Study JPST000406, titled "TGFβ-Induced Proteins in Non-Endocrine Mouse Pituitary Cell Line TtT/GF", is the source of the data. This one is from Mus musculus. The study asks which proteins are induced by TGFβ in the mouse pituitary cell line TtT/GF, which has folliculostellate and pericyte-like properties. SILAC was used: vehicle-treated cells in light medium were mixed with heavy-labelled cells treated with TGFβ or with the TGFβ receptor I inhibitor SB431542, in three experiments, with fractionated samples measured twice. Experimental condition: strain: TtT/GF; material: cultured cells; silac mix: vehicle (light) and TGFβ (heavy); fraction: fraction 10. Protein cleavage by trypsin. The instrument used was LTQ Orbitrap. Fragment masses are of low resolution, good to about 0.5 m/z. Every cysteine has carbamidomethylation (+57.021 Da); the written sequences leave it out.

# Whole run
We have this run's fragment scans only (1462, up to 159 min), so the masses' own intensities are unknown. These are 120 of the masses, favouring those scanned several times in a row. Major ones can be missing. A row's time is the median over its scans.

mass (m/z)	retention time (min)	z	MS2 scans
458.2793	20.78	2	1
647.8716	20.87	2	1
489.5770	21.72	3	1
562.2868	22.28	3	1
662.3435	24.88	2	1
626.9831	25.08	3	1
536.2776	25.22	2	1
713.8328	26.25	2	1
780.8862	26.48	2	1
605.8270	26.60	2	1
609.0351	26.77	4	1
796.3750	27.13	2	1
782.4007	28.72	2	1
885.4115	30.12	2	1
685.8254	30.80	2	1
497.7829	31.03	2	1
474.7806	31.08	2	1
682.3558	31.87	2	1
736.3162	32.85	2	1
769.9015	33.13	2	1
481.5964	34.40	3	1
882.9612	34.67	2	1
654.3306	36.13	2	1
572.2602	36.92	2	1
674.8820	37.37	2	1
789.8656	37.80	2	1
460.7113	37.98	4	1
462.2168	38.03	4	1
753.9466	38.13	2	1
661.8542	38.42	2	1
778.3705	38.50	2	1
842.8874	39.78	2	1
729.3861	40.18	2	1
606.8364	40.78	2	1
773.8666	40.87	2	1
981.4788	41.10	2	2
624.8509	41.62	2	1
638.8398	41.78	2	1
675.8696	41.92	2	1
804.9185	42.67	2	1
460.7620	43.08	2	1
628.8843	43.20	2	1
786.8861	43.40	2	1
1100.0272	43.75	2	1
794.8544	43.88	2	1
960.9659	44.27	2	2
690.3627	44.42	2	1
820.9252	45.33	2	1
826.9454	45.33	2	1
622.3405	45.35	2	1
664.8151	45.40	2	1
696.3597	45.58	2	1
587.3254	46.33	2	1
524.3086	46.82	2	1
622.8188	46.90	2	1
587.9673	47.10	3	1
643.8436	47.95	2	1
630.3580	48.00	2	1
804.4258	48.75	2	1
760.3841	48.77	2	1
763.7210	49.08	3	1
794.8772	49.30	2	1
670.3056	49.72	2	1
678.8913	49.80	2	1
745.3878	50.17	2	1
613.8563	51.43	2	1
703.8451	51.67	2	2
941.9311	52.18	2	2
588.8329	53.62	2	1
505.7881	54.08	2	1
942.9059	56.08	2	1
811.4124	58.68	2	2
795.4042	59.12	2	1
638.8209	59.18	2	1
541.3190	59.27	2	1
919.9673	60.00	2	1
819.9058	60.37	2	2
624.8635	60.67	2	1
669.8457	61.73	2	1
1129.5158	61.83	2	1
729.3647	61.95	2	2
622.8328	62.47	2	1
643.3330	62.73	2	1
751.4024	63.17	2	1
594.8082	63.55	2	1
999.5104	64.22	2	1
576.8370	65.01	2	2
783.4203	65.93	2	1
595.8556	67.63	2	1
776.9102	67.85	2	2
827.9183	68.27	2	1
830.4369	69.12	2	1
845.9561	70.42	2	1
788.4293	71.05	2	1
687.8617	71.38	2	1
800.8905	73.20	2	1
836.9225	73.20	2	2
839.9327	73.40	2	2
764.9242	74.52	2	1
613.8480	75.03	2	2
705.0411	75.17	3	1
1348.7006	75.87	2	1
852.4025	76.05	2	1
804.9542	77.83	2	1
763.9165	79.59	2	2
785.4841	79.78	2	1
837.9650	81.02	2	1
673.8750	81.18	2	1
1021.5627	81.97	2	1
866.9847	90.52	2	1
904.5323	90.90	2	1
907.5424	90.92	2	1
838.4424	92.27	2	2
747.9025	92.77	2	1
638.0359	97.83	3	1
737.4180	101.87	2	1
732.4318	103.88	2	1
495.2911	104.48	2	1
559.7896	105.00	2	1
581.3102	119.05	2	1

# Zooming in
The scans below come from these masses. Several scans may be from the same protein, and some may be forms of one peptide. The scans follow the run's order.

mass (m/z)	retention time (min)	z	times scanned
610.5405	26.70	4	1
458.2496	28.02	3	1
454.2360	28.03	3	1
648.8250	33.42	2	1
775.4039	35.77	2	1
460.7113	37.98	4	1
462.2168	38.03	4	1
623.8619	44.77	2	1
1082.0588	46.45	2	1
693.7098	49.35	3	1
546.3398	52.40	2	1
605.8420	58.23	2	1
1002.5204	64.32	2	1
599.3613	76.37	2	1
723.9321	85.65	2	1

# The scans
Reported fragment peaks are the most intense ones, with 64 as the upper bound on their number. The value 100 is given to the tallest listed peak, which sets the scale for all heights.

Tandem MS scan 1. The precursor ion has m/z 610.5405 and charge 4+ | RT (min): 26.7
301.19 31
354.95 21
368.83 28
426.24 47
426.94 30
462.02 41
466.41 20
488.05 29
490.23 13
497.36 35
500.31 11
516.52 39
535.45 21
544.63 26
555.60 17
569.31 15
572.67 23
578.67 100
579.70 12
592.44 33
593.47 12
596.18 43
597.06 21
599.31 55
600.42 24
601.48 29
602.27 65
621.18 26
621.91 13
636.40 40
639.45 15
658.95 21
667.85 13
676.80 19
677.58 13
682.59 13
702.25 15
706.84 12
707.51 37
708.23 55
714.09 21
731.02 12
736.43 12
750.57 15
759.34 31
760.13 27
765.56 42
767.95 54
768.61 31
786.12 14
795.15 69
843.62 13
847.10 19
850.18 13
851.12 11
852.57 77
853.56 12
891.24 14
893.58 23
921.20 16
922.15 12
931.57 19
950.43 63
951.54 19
Fragment ions: y4 (466.41) | y6 +GL (636.40) | y7 +A (707.51) | y9 +GE (893.58) | y10 +G (950.43) | y15++ (731.02) | y16++ +G (759.34) | y17++ +A (795.15) | y18++ +D (852.57) | y19++ +H (921.20) | b2 +HY (301.19) | b4 +QA (500.31) | b5 +V (599.31) | b6++ +H (368.83) | b7++ +D (426.24) | b8++ +A (462.02) | b9++ +G (490.23) | b13++ (676.80) | b14+++ +H (497.36) | b15+++ +G (516.52) | b18+++ +GEA (602.27) | b12-H2O++ (639.45) | b6 or b14-H2O++ (736.43) | b5 iso1 (600.42) | y10 iso1 (951.54)
Possible identities:
- HYQAVHDAGNDSGHGGEAGLALTR[+6.0201] (99%)
Source protein: Early endosome antigen 1 (Eea1, Q8BL66)

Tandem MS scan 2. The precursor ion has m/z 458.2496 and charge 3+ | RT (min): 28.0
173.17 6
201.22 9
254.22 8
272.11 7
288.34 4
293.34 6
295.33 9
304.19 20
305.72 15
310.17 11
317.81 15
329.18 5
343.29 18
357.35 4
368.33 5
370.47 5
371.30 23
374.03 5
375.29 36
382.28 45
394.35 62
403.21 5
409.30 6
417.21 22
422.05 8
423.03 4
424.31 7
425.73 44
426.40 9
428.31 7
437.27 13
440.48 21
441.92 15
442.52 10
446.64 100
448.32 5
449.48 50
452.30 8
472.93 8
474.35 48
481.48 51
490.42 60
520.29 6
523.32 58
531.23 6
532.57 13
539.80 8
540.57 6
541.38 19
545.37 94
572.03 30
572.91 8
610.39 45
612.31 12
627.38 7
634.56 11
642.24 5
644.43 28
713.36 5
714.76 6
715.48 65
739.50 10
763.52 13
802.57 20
Fragment ions: y2 +NR[+6.0201] (295.33) | y3 +V (394.35) | y4 +E (523.32) | y5 +S (610.39) | y5++ (305.72) | y6 +E (739.50) | y6++ (370.47) | y9++ +PLN (532.57) | b2 +FR[+6.0201] (310.17) | b4 +PL (520.29) | b5 +N (634.56) | b5++ (317.81) | b6 +E (763.52) | b6++ (382.28) | b7++ +S (425.73) | b8++ +E (490.42) | b9++ +V (539.80) | b8-H2O++ (481.48)
Possible identities:
- FR[+6.0201]PLNESEVNR[+6.0201] (99%)
Source protein: Kinesin-1 heavy chain (Kif5b, Q61768)

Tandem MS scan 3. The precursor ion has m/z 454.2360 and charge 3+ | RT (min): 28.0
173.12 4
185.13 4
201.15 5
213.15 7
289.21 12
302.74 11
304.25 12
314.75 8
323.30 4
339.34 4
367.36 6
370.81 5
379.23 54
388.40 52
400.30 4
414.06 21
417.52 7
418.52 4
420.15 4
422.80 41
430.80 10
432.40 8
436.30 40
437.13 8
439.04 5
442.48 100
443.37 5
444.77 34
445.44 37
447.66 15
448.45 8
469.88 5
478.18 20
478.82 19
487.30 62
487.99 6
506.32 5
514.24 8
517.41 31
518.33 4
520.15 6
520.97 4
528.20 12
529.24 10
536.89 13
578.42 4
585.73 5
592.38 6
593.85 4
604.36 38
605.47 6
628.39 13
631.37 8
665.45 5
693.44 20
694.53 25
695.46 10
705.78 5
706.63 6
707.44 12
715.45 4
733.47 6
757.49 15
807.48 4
Fragment ions: y2 +NR (289.21) | y3 +V (388.40) | y4 +E (517.41) | y5 +S (604.36) | y5++ (302.74) | y6 +E (733.47) | y6++ (367.36) | b2 +FR (304.25) | b3++ +P (201.15) | b4 +L (514.24) | b5 +N (628.39) | b5++ (314.75) | b6 +E (757.49) | b6++ (379.23) | b7++ +S (422.80) | b8++ +E (487.30) | b9++ +V (536.89) | b10++ +N (593.85) | y6-H2O (715.45) | y4 iso1 (518.33) | y5 iso1 (605.47)
Possible identities:
- FRPLNESEVNR (99%)
Source protein: Kinesin-1 heavy chain (Kif5b, Q61768)

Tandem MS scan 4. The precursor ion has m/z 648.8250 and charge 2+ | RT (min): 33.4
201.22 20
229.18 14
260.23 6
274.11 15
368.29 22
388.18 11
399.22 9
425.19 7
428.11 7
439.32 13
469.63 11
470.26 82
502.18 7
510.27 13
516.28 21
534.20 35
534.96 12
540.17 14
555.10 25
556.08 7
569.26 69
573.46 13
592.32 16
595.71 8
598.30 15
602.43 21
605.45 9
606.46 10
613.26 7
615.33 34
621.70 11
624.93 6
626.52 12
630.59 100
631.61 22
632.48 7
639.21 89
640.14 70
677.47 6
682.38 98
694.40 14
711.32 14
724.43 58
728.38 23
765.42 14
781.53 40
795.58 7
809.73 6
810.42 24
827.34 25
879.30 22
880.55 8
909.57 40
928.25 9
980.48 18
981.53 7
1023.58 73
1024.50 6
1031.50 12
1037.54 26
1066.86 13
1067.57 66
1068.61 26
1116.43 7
Fragment ions: y3 +CER[+6.0201] (470.26) | y4 +V (569.26) | y5 +L (682.38) | y6 +V (781.53) | y7 +Q (909.57) | y8 +N (1023.58) | y9++ +C (592.32) | b2 +IC (274.11) | b3 +N (388.18) | b4 +Q (516.28) | b5 +V (615.33) | b6 +L (728.38) | b7 +V (827.34) | b9 +CE (1116.43) | b5-NH3 (598.30) | b6-NH3 (711.32) | b7-NH3 (810.42) | y8 iso1 (1024.50)
Possible identities:
- ICNQVLVCER[+6.0201] (99%)
Source protein: Succinate--CoA ligase [ADP-forming] subunit beta, mitochondrial (Sucla2, Q9Z2I9)

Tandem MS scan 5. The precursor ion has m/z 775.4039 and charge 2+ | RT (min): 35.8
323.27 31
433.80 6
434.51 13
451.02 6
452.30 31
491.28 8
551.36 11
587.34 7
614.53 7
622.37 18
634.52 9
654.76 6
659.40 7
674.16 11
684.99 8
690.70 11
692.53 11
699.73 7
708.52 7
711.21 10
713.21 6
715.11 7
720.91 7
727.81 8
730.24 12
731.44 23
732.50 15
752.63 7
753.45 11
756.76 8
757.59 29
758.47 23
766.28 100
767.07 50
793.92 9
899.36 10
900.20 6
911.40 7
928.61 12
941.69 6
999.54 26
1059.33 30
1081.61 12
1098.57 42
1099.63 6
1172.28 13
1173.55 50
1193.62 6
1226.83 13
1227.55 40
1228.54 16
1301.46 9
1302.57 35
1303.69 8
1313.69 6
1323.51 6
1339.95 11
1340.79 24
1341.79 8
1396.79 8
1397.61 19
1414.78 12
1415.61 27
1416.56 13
Fragment ions: y3 +LGK[+6.0201] (323.27) | y4 +E (452.30) | y5 +V (551.36) | y6 +A (622.37) | y8 +NY (899.36) | y9 +C (1059.33) | y10 +N (1173.55) | y10++ (587.34) | y11 +E (1302.57) | y12 +L (1415.61) | y12++ (708.52) | b4 (491.28) | b7 +CNY (928.61) | b8 +A (999.54) | b9 +V (1098.57) | b10 +E (1227.55) | b11 +L (1340.79) | b12 +G (1397.61) | b7-NH3 (911.40) | b9-NH3 (1081.61) | b11-NH3 (1323.51) | parent-H2O++ (766.28) | y8 iso1 (900.20) | b9 iso1 (1099.63) | b10 iso1 (1228.54) | y11 iso1 (1303.69) | b11 iso1 (1341.79) | y12 iso1 (1416.56)
Possible identities:
- K[+6.0201]LENCNYAVELGK[+6.0201] (65%)
- K[+6.0201]IENCNYAVELGK[+6.0201] (35%)
Source protein: Plastin-3 (Pls3, Q99K51) (or a close relative)

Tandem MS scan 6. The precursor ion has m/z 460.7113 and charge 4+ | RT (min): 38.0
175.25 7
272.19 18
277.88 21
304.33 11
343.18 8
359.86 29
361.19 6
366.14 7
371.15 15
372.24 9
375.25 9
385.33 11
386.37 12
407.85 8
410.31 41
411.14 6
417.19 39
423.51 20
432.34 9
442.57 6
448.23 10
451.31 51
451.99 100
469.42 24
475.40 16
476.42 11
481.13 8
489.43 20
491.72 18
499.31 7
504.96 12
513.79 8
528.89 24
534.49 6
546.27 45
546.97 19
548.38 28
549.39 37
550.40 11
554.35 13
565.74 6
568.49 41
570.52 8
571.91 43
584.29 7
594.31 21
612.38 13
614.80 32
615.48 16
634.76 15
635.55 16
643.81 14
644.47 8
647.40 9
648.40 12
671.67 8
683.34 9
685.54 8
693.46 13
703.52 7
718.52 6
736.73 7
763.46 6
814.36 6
Fragment ions: y1 +R (175.25) | y2 +E (304.33) | y3 +L (417.19) | y4 +H (554.35) | y4++ (277.88) | y5 +E (683.34) | y6 +M (814.36) | y6++ (407.85) | y7++ +Y (489.43) | y8++ +N (546.27) | y9++ +H (614.80) | y9+++ (410.31) | y10++ +I (671.67) | y11++ +M (736.73) | y11+++ (491.72) | y13+++ +TE (568.49) | b4 (499.31) | b5 +I (612.38) | b6++ +H (375.25) | b7++ +N (432.34) | b8++ +Y (513.79) | b10++ +ME (643.81) | b5-H2O (594.31) | a5 (584.29)
Possible identities:
- HTEMIHNYMEHLER (99%)
Source protein: C-Jun-amino-terminal kinase-interacting protein 4 (Spag9, Q58A65)

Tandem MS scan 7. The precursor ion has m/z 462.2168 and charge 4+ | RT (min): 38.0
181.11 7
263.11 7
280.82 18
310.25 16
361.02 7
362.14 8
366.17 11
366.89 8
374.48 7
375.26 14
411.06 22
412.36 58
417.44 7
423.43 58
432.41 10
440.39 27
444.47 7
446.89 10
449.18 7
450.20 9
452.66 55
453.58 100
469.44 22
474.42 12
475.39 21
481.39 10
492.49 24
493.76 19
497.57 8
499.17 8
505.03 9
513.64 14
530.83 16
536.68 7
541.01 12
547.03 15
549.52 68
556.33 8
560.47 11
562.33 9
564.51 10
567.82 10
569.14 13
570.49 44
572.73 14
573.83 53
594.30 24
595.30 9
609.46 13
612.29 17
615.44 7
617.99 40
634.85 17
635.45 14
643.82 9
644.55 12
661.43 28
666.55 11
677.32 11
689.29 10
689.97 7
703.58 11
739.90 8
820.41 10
Relative to scan 6, this peptide measures about 6.02 Da heavier. Recurring here: that scan's b4, b5, b6++, b7++ and b10++. Moved by the same mass, divided by the ion's charge: scan 6's y1 to 181.11, y2 to 310.25, y3 to 423.43, y4 to 560.47, y4++ to 280.82.
Fragment ions: y1 +R[+6.0201] (181.11) | y2 +E (310.25) | y3 +L (423.43) | y4 +H (560.47) | y4++ (280.82) | y5 +E (689.29) | y6 +M (820.41) | y7++ +Y (492.49) | y8++ +N (549.52) | y9++ +H (617.99) | y9+++ (412.36) | y11++ +MI (739.90) | b4 (499.17) | b5 +I (612.29) | b6++ +H (375.26) | b7++ +N (432.41) | b10++ +YME (643.82) | b5-H2O (594.30) | y13+++ or b9-H2O++ (570.49) | b5-H2O iso1 (595.30)
Possible identities:
- HTEMIHNYMEHLER[+6.0201] (99%)
Source protein: C-Jun-amino-terminal kinase-interacting protein 4 (Spag9, Q58A65)

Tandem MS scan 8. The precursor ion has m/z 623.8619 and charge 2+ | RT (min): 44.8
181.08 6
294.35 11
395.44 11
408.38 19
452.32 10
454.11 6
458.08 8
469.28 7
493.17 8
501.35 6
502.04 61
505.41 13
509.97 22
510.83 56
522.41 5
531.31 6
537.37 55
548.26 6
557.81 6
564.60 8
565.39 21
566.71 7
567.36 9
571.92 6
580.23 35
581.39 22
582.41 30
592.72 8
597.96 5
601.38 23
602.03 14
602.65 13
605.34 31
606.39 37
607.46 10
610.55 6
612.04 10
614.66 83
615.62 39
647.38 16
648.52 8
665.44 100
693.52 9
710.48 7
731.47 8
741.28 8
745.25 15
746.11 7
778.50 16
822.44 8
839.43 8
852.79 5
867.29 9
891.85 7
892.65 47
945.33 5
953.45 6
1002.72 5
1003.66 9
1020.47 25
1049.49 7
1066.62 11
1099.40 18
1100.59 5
Fragment ions: y1 +R[+6.0201] (181.08) | y2 +I (294.35) | y3 +N (408.38) | y4 +E (537.37) | y5 +Q (665.44) | y6 +I (778.50) | y7 +N (892.65) | y8 +Q (1020.47) | y8++ (510.83) | y9++ +L (567.36) | b4 (469.28) | b5 +I (582.41) | b6 +Q (710.48) | b7 +E (839.43) | b8 +N (953.45) | b9 +I (1066.62) | y5-H2O (647.38) | y8-H2O (1002.72) | y8-NH3 (1003.66) | b4-NH3 (452.32) | b5-NH3 (565.39) | b6-NH3 (693.52) | b7-NH3 (822.44) | parent-H2O++ (614.66) | y5-H2O iso1 (648.52)
Possible identities:
- LLQNIQENIR[+6.0201] (99%)
Source protein: Immunity-related GTPase family M protein 1 (Irgm1, Q60766)

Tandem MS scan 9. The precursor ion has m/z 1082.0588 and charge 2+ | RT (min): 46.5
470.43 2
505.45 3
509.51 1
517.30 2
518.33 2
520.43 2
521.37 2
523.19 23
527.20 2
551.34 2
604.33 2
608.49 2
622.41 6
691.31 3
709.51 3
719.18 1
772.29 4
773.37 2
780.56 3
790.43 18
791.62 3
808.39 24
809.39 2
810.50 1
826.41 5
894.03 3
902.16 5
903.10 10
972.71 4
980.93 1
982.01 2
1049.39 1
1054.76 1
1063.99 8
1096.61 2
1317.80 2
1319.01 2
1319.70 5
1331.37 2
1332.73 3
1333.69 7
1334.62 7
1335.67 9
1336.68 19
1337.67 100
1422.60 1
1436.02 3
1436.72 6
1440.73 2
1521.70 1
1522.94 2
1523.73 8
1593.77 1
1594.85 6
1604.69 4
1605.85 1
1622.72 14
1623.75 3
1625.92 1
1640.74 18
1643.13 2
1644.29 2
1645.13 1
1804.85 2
Fragment ions: y5 (523.19) | y8 +GTV (780.56) | y11 +TNT (1096.61) | y14 +PGS (1337.67) | y15 +V (1436.72) | y16 +S (1523.73) | y17 +A (1594.85) | y19 +PI (1804.85) | y19++ (903.10) | y21++ +GT (982.01) | b9 (826.41) | b16 (1440.73) | b18 +TV (1640.74) | y6-H2O (604.33) | y14-H2O (1319.70) | y19-H2O++ (894.03) | b6-H2O (551.34) | b8-H2O (709.51) | b9-H2O (808.39) | b18-H2O (1622.72) | b9-H2O iso1 (809.39)
Possible identities:
- TVGTPIASVPGSTNTGTVPGSEK[+6.0201] (99%)
Source protein: 26S proteasome non-ATPase regulatory subunit 1 (Psmd1, Q3TXS7)

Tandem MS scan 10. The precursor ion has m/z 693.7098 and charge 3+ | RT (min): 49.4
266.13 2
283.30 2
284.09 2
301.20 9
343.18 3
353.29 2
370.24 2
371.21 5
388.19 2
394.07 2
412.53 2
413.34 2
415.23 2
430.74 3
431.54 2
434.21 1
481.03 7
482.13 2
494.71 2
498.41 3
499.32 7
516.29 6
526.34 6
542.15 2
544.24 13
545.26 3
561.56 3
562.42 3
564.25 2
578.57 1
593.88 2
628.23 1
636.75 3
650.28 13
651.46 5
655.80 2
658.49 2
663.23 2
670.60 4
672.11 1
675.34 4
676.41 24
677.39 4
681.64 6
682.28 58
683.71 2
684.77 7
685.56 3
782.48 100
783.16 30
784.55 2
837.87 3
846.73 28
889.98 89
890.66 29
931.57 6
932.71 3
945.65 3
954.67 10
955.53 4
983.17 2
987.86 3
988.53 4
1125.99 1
Fragment ions: y8 (954.67) | y14++ (782.48) | y15++ +Q (846.73) | y16++ +S (889.98) | y18++ +GE (983.17) | b3 +NGE (301.20) | b5 +SQ (516.29) | b4-NH3 (371.21) | b5-NH3 (499.32) | y8 iso1 (955.53)
Possible identities:
- NGESQPLVQTAVTNIDR[+6.0201]PK[+6.0201] (99%)
Source protein: Fibronectin (Fn1, P11276)

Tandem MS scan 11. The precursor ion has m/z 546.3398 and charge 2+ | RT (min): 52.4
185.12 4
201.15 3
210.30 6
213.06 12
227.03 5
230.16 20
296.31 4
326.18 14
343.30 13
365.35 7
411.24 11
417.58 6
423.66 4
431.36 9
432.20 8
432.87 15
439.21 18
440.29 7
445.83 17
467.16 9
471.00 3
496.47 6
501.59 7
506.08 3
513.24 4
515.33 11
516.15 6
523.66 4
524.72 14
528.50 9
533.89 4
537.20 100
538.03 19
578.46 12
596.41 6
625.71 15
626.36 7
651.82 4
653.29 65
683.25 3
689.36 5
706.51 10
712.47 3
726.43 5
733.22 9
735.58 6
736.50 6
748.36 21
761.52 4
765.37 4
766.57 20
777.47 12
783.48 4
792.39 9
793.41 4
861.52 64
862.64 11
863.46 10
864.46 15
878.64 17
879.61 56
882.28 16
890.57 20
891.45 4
Fragment ions: y5 (467.16) | y6 +E (596.41) | y7 +G (653.29) | y8 +L (766.57) | y9 +L (879.61) | b2 +LV (213.06) | b3 +L (326.18) | b4 +L (439.21) | b5 +G (496.47) | b7 +ES (712.47) | b8 +A (783.48) | b9 +V (882.28) | y8-H2O (748.36) | b8-H2O (765.37) | b9-H2O (864.46) | a2 (185.12) | a4 (411.24) | parent-H2O++ (537.20)
Possible identities:
- LVLLGESAVGK[+6.0201] (99%)
Source protein: Ras-related protein Rab-5A (Rab5a, Q9CQD1) (or a close relative)

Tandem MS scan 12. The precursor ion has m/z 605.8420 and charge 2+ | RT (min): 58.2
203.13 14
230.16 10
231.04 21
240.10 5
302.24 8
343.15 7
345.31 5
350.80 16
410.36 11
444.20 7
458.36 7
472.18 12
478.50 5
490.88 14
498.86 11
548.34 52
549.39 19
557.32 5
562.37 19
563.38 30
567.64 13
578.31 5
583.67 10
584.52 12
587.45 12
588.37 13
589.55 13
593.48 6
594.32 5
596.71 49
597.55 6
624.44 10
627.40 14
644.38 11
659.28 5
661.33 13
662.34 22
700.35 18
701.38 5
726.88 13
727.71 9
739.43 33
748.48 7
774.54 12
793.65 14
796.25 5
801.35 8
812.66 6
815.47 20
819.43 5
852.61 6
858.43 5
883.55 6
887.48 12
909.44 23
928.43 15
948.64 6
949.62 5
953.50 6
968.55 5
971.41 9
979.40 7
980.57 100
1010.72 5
Fragment ions: y2 +SK[+6.0201] (240.10) | y4 +GL (410.36) | y6 +TI (624.44) | y7 +D (739.43) | y8 +L (852.61) | y9 +G (909.44) | y10 +A (980.57) | y10++ (490.88) | b2 +MV (231.04) | b3 +A (302.24) | b5 +GL (472.18) | b6 +D (587.45) | b8 +TI (801.35) | b9 +G (858.43) | b10 +L (971.41) | b10-H2O (953.50) | a2 (203.13) | a5 (444.20) | parent-H2O++ (596.71)
Possible identities:
- MVAGLDTIGLSK[+6.0201] (99%)
Source protein: Leucine-rich PPR motif-containing protein, mitochondrial (Lrpprc, Q6PB66)

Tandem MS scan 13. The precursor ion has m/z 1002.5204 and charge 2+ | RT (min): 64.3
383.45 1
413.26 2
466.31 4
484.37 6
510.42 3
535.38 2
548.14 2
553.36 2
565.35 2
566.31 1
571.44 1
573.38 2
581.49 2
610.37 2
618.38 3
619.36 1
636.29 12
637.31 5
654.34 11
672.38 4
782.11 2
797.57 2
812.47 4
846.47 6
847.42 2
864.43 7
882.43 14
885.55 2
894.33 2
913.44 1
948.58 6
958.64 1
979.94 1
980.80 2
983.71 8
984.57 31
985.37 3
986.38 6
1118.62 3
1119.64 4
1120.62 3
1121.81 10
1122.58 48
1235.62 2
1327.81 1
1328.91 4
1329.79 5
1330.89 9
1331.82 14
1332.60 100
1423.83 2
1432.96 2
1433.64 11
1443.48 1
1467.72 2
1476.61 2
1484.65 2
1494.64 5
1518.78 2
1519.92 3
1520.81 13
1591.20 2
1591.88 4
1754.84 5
Fragment ions: y4 (510.42) | y5 +A (581.49) | y10 (1122.58) | y11 +I (1235.62) | y11++ (618.38) | y12 +P (1332.60) | y13 +T (1433.64) | y14 +S (1520.81) | b5 (484.37) | b7 +ST (672.38) | b9 +PI (882.43) | b14 (1423.83) | b15 +A (1494.64) | b17 +PY (1754.84) | b5-H2O (466.31) | b6-H2O (553.36) | b7-H2O (654.34) | b9-H2O (864.43)
Possible identities:
- TPTLASTPIPPMSEAPYPK[+6.0201] (99%)
Source protein: Nestin (Nes, Q6P5H2)

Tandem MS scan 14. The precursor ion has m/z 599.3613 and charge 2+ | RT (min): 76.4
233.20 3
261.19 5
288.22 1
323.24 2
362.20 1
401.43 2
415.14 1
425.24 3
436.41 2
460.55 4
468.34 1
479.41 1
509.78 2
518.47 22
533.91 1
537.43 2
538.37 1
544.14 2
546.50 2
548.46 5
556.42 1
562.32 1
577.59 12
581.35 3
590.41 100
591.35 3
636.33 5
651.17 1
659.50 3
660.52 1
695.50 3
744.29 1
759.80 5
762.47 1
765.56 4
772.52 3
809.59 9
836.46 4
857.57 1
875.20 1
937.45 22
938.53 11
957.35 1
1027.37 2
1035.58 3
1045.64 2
Fragment ions: y3 +GLK[+6.0201] (323.24) | y6 +SLI (636.33) | y7 +E (765.56) | y8 +A (836.46) | y9 +T (937.45) | b2 +LF (261.19) | b10 (1045.64) | a2 (233.20) | parent-H2O++ (590.41) | y9 iso1 (938.53)
Possible identities:
- LFTAESLIGLK[+6.0201] (99%)
Source protein: Coatomer subunit delta (Arcn1, Q5XJY5)

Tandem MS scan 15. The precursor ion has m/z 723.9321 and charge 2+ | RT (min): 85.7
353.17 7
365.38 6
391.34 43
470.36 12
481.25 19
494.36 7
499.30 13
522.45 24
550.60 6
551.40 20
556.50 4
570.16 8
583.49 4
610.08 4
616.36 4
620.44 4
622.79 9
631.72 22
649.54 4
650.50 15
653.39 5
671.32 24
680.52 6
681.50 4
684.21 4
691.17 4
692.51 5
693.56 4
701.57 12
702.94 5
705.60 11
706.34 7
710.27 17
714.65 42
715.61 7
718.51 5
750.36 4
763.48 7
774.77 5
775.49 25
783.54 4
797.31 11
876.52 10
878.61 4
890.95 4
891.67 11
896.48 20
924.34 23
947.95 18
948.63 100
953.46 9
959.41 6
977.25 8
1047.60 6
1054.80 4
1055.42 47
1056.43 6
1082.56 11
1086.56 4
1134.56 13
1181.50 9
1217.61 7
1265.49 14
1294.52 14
Fragment ions: y3 +VLK[+6.0201] (365.38) | y4 +E (494.36) | y5 +G (551.40) | y6 +V (650.50) | y7 +I (763.48) | y8 +Q (891.67) | y9 +G (948.63) | y10 +V (1047.60) | y11 +S (1134.56) | b5 (499.30) | b6 +G (556.50) | b7 +Q (684.21) | b8 +I (797.31) | b9 +V (896.48) | b10 +G (953.46) | b11 +E (1082.56) | b12 +V (1181.50) | b13 +L (1294.52) | b5-H2O (481.25) | b9-H2O (878.61) | parent-H2O++ (714.65)
Possible identities:
- ALQSVGQIVGEVLK[+6.0201] (99%)
Source protein: 26S proteasome regulatory subunit 10B (Psmc6, P62334)

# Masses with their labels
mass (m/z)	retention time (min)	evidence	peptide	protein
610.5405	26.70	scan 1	HYQAVHDAGNDSGHGGEAGLALTR[+6.0201]	Eea1
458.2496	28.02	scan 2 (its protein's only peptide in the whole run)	FR[+6.0201]PLNESEVNR[+6.0201]	Kif5b (rests on one peptide)
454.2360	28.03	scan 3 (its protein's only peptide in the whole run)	FRPLNESEVNR	Kif5b (rests on one peptide)
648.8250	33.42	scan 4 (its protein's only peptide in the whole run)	ICNQVLVCER[+6.0201]	Sucla2 (rests on one peptide)
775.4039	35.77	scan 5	K[+6.0201]LENCNYAVELGK[+6.0201] (I or L uncertain)	Pls3 (or a close relative)
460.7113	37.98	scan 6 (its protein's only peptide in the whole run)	HTEMIHNYMEHLER	Spag9 (rests on one peptide)
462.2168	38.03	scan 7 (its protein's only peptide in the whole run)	HTEMIHNYMEHLER[+6.0201]	Spag9 (rests on one peptide)
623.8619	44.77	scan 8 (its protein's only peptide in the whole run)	LLQNIQENIR[+6.0201]	Irgm1 (rests on one peptide)
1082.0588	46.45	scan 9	TVGTPIASVPGSTNTGTVPGSEK[+6.0201]	Psmd1
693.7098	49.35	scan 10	NGESQPLVQTAVTNIDR[+6.0201]PK[+6.0201]	Fn1
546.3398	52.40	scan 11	LVLLGESAVGK[+6.0201]	Rab5a (or a close relative)
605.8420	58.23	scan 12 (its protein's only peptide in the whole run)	MVAGLDTIGLSK[+6.0201]	Lrpprc (rests on one peptide)
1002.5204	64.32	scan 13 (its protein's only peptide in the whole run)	TPTLASTPIPPMSEAPYPK[+6.0201]	Nes (rests on one peptide)
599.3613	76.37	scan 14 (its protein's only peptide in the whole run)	LFTAESLIGLK[+6.0201]	Arcn1 (rests on one peptide)
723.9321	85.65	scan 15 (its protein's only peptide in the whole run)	ALQSVGQIVGEVLK[+6.0201]	Psmc6 (rests on one peptide)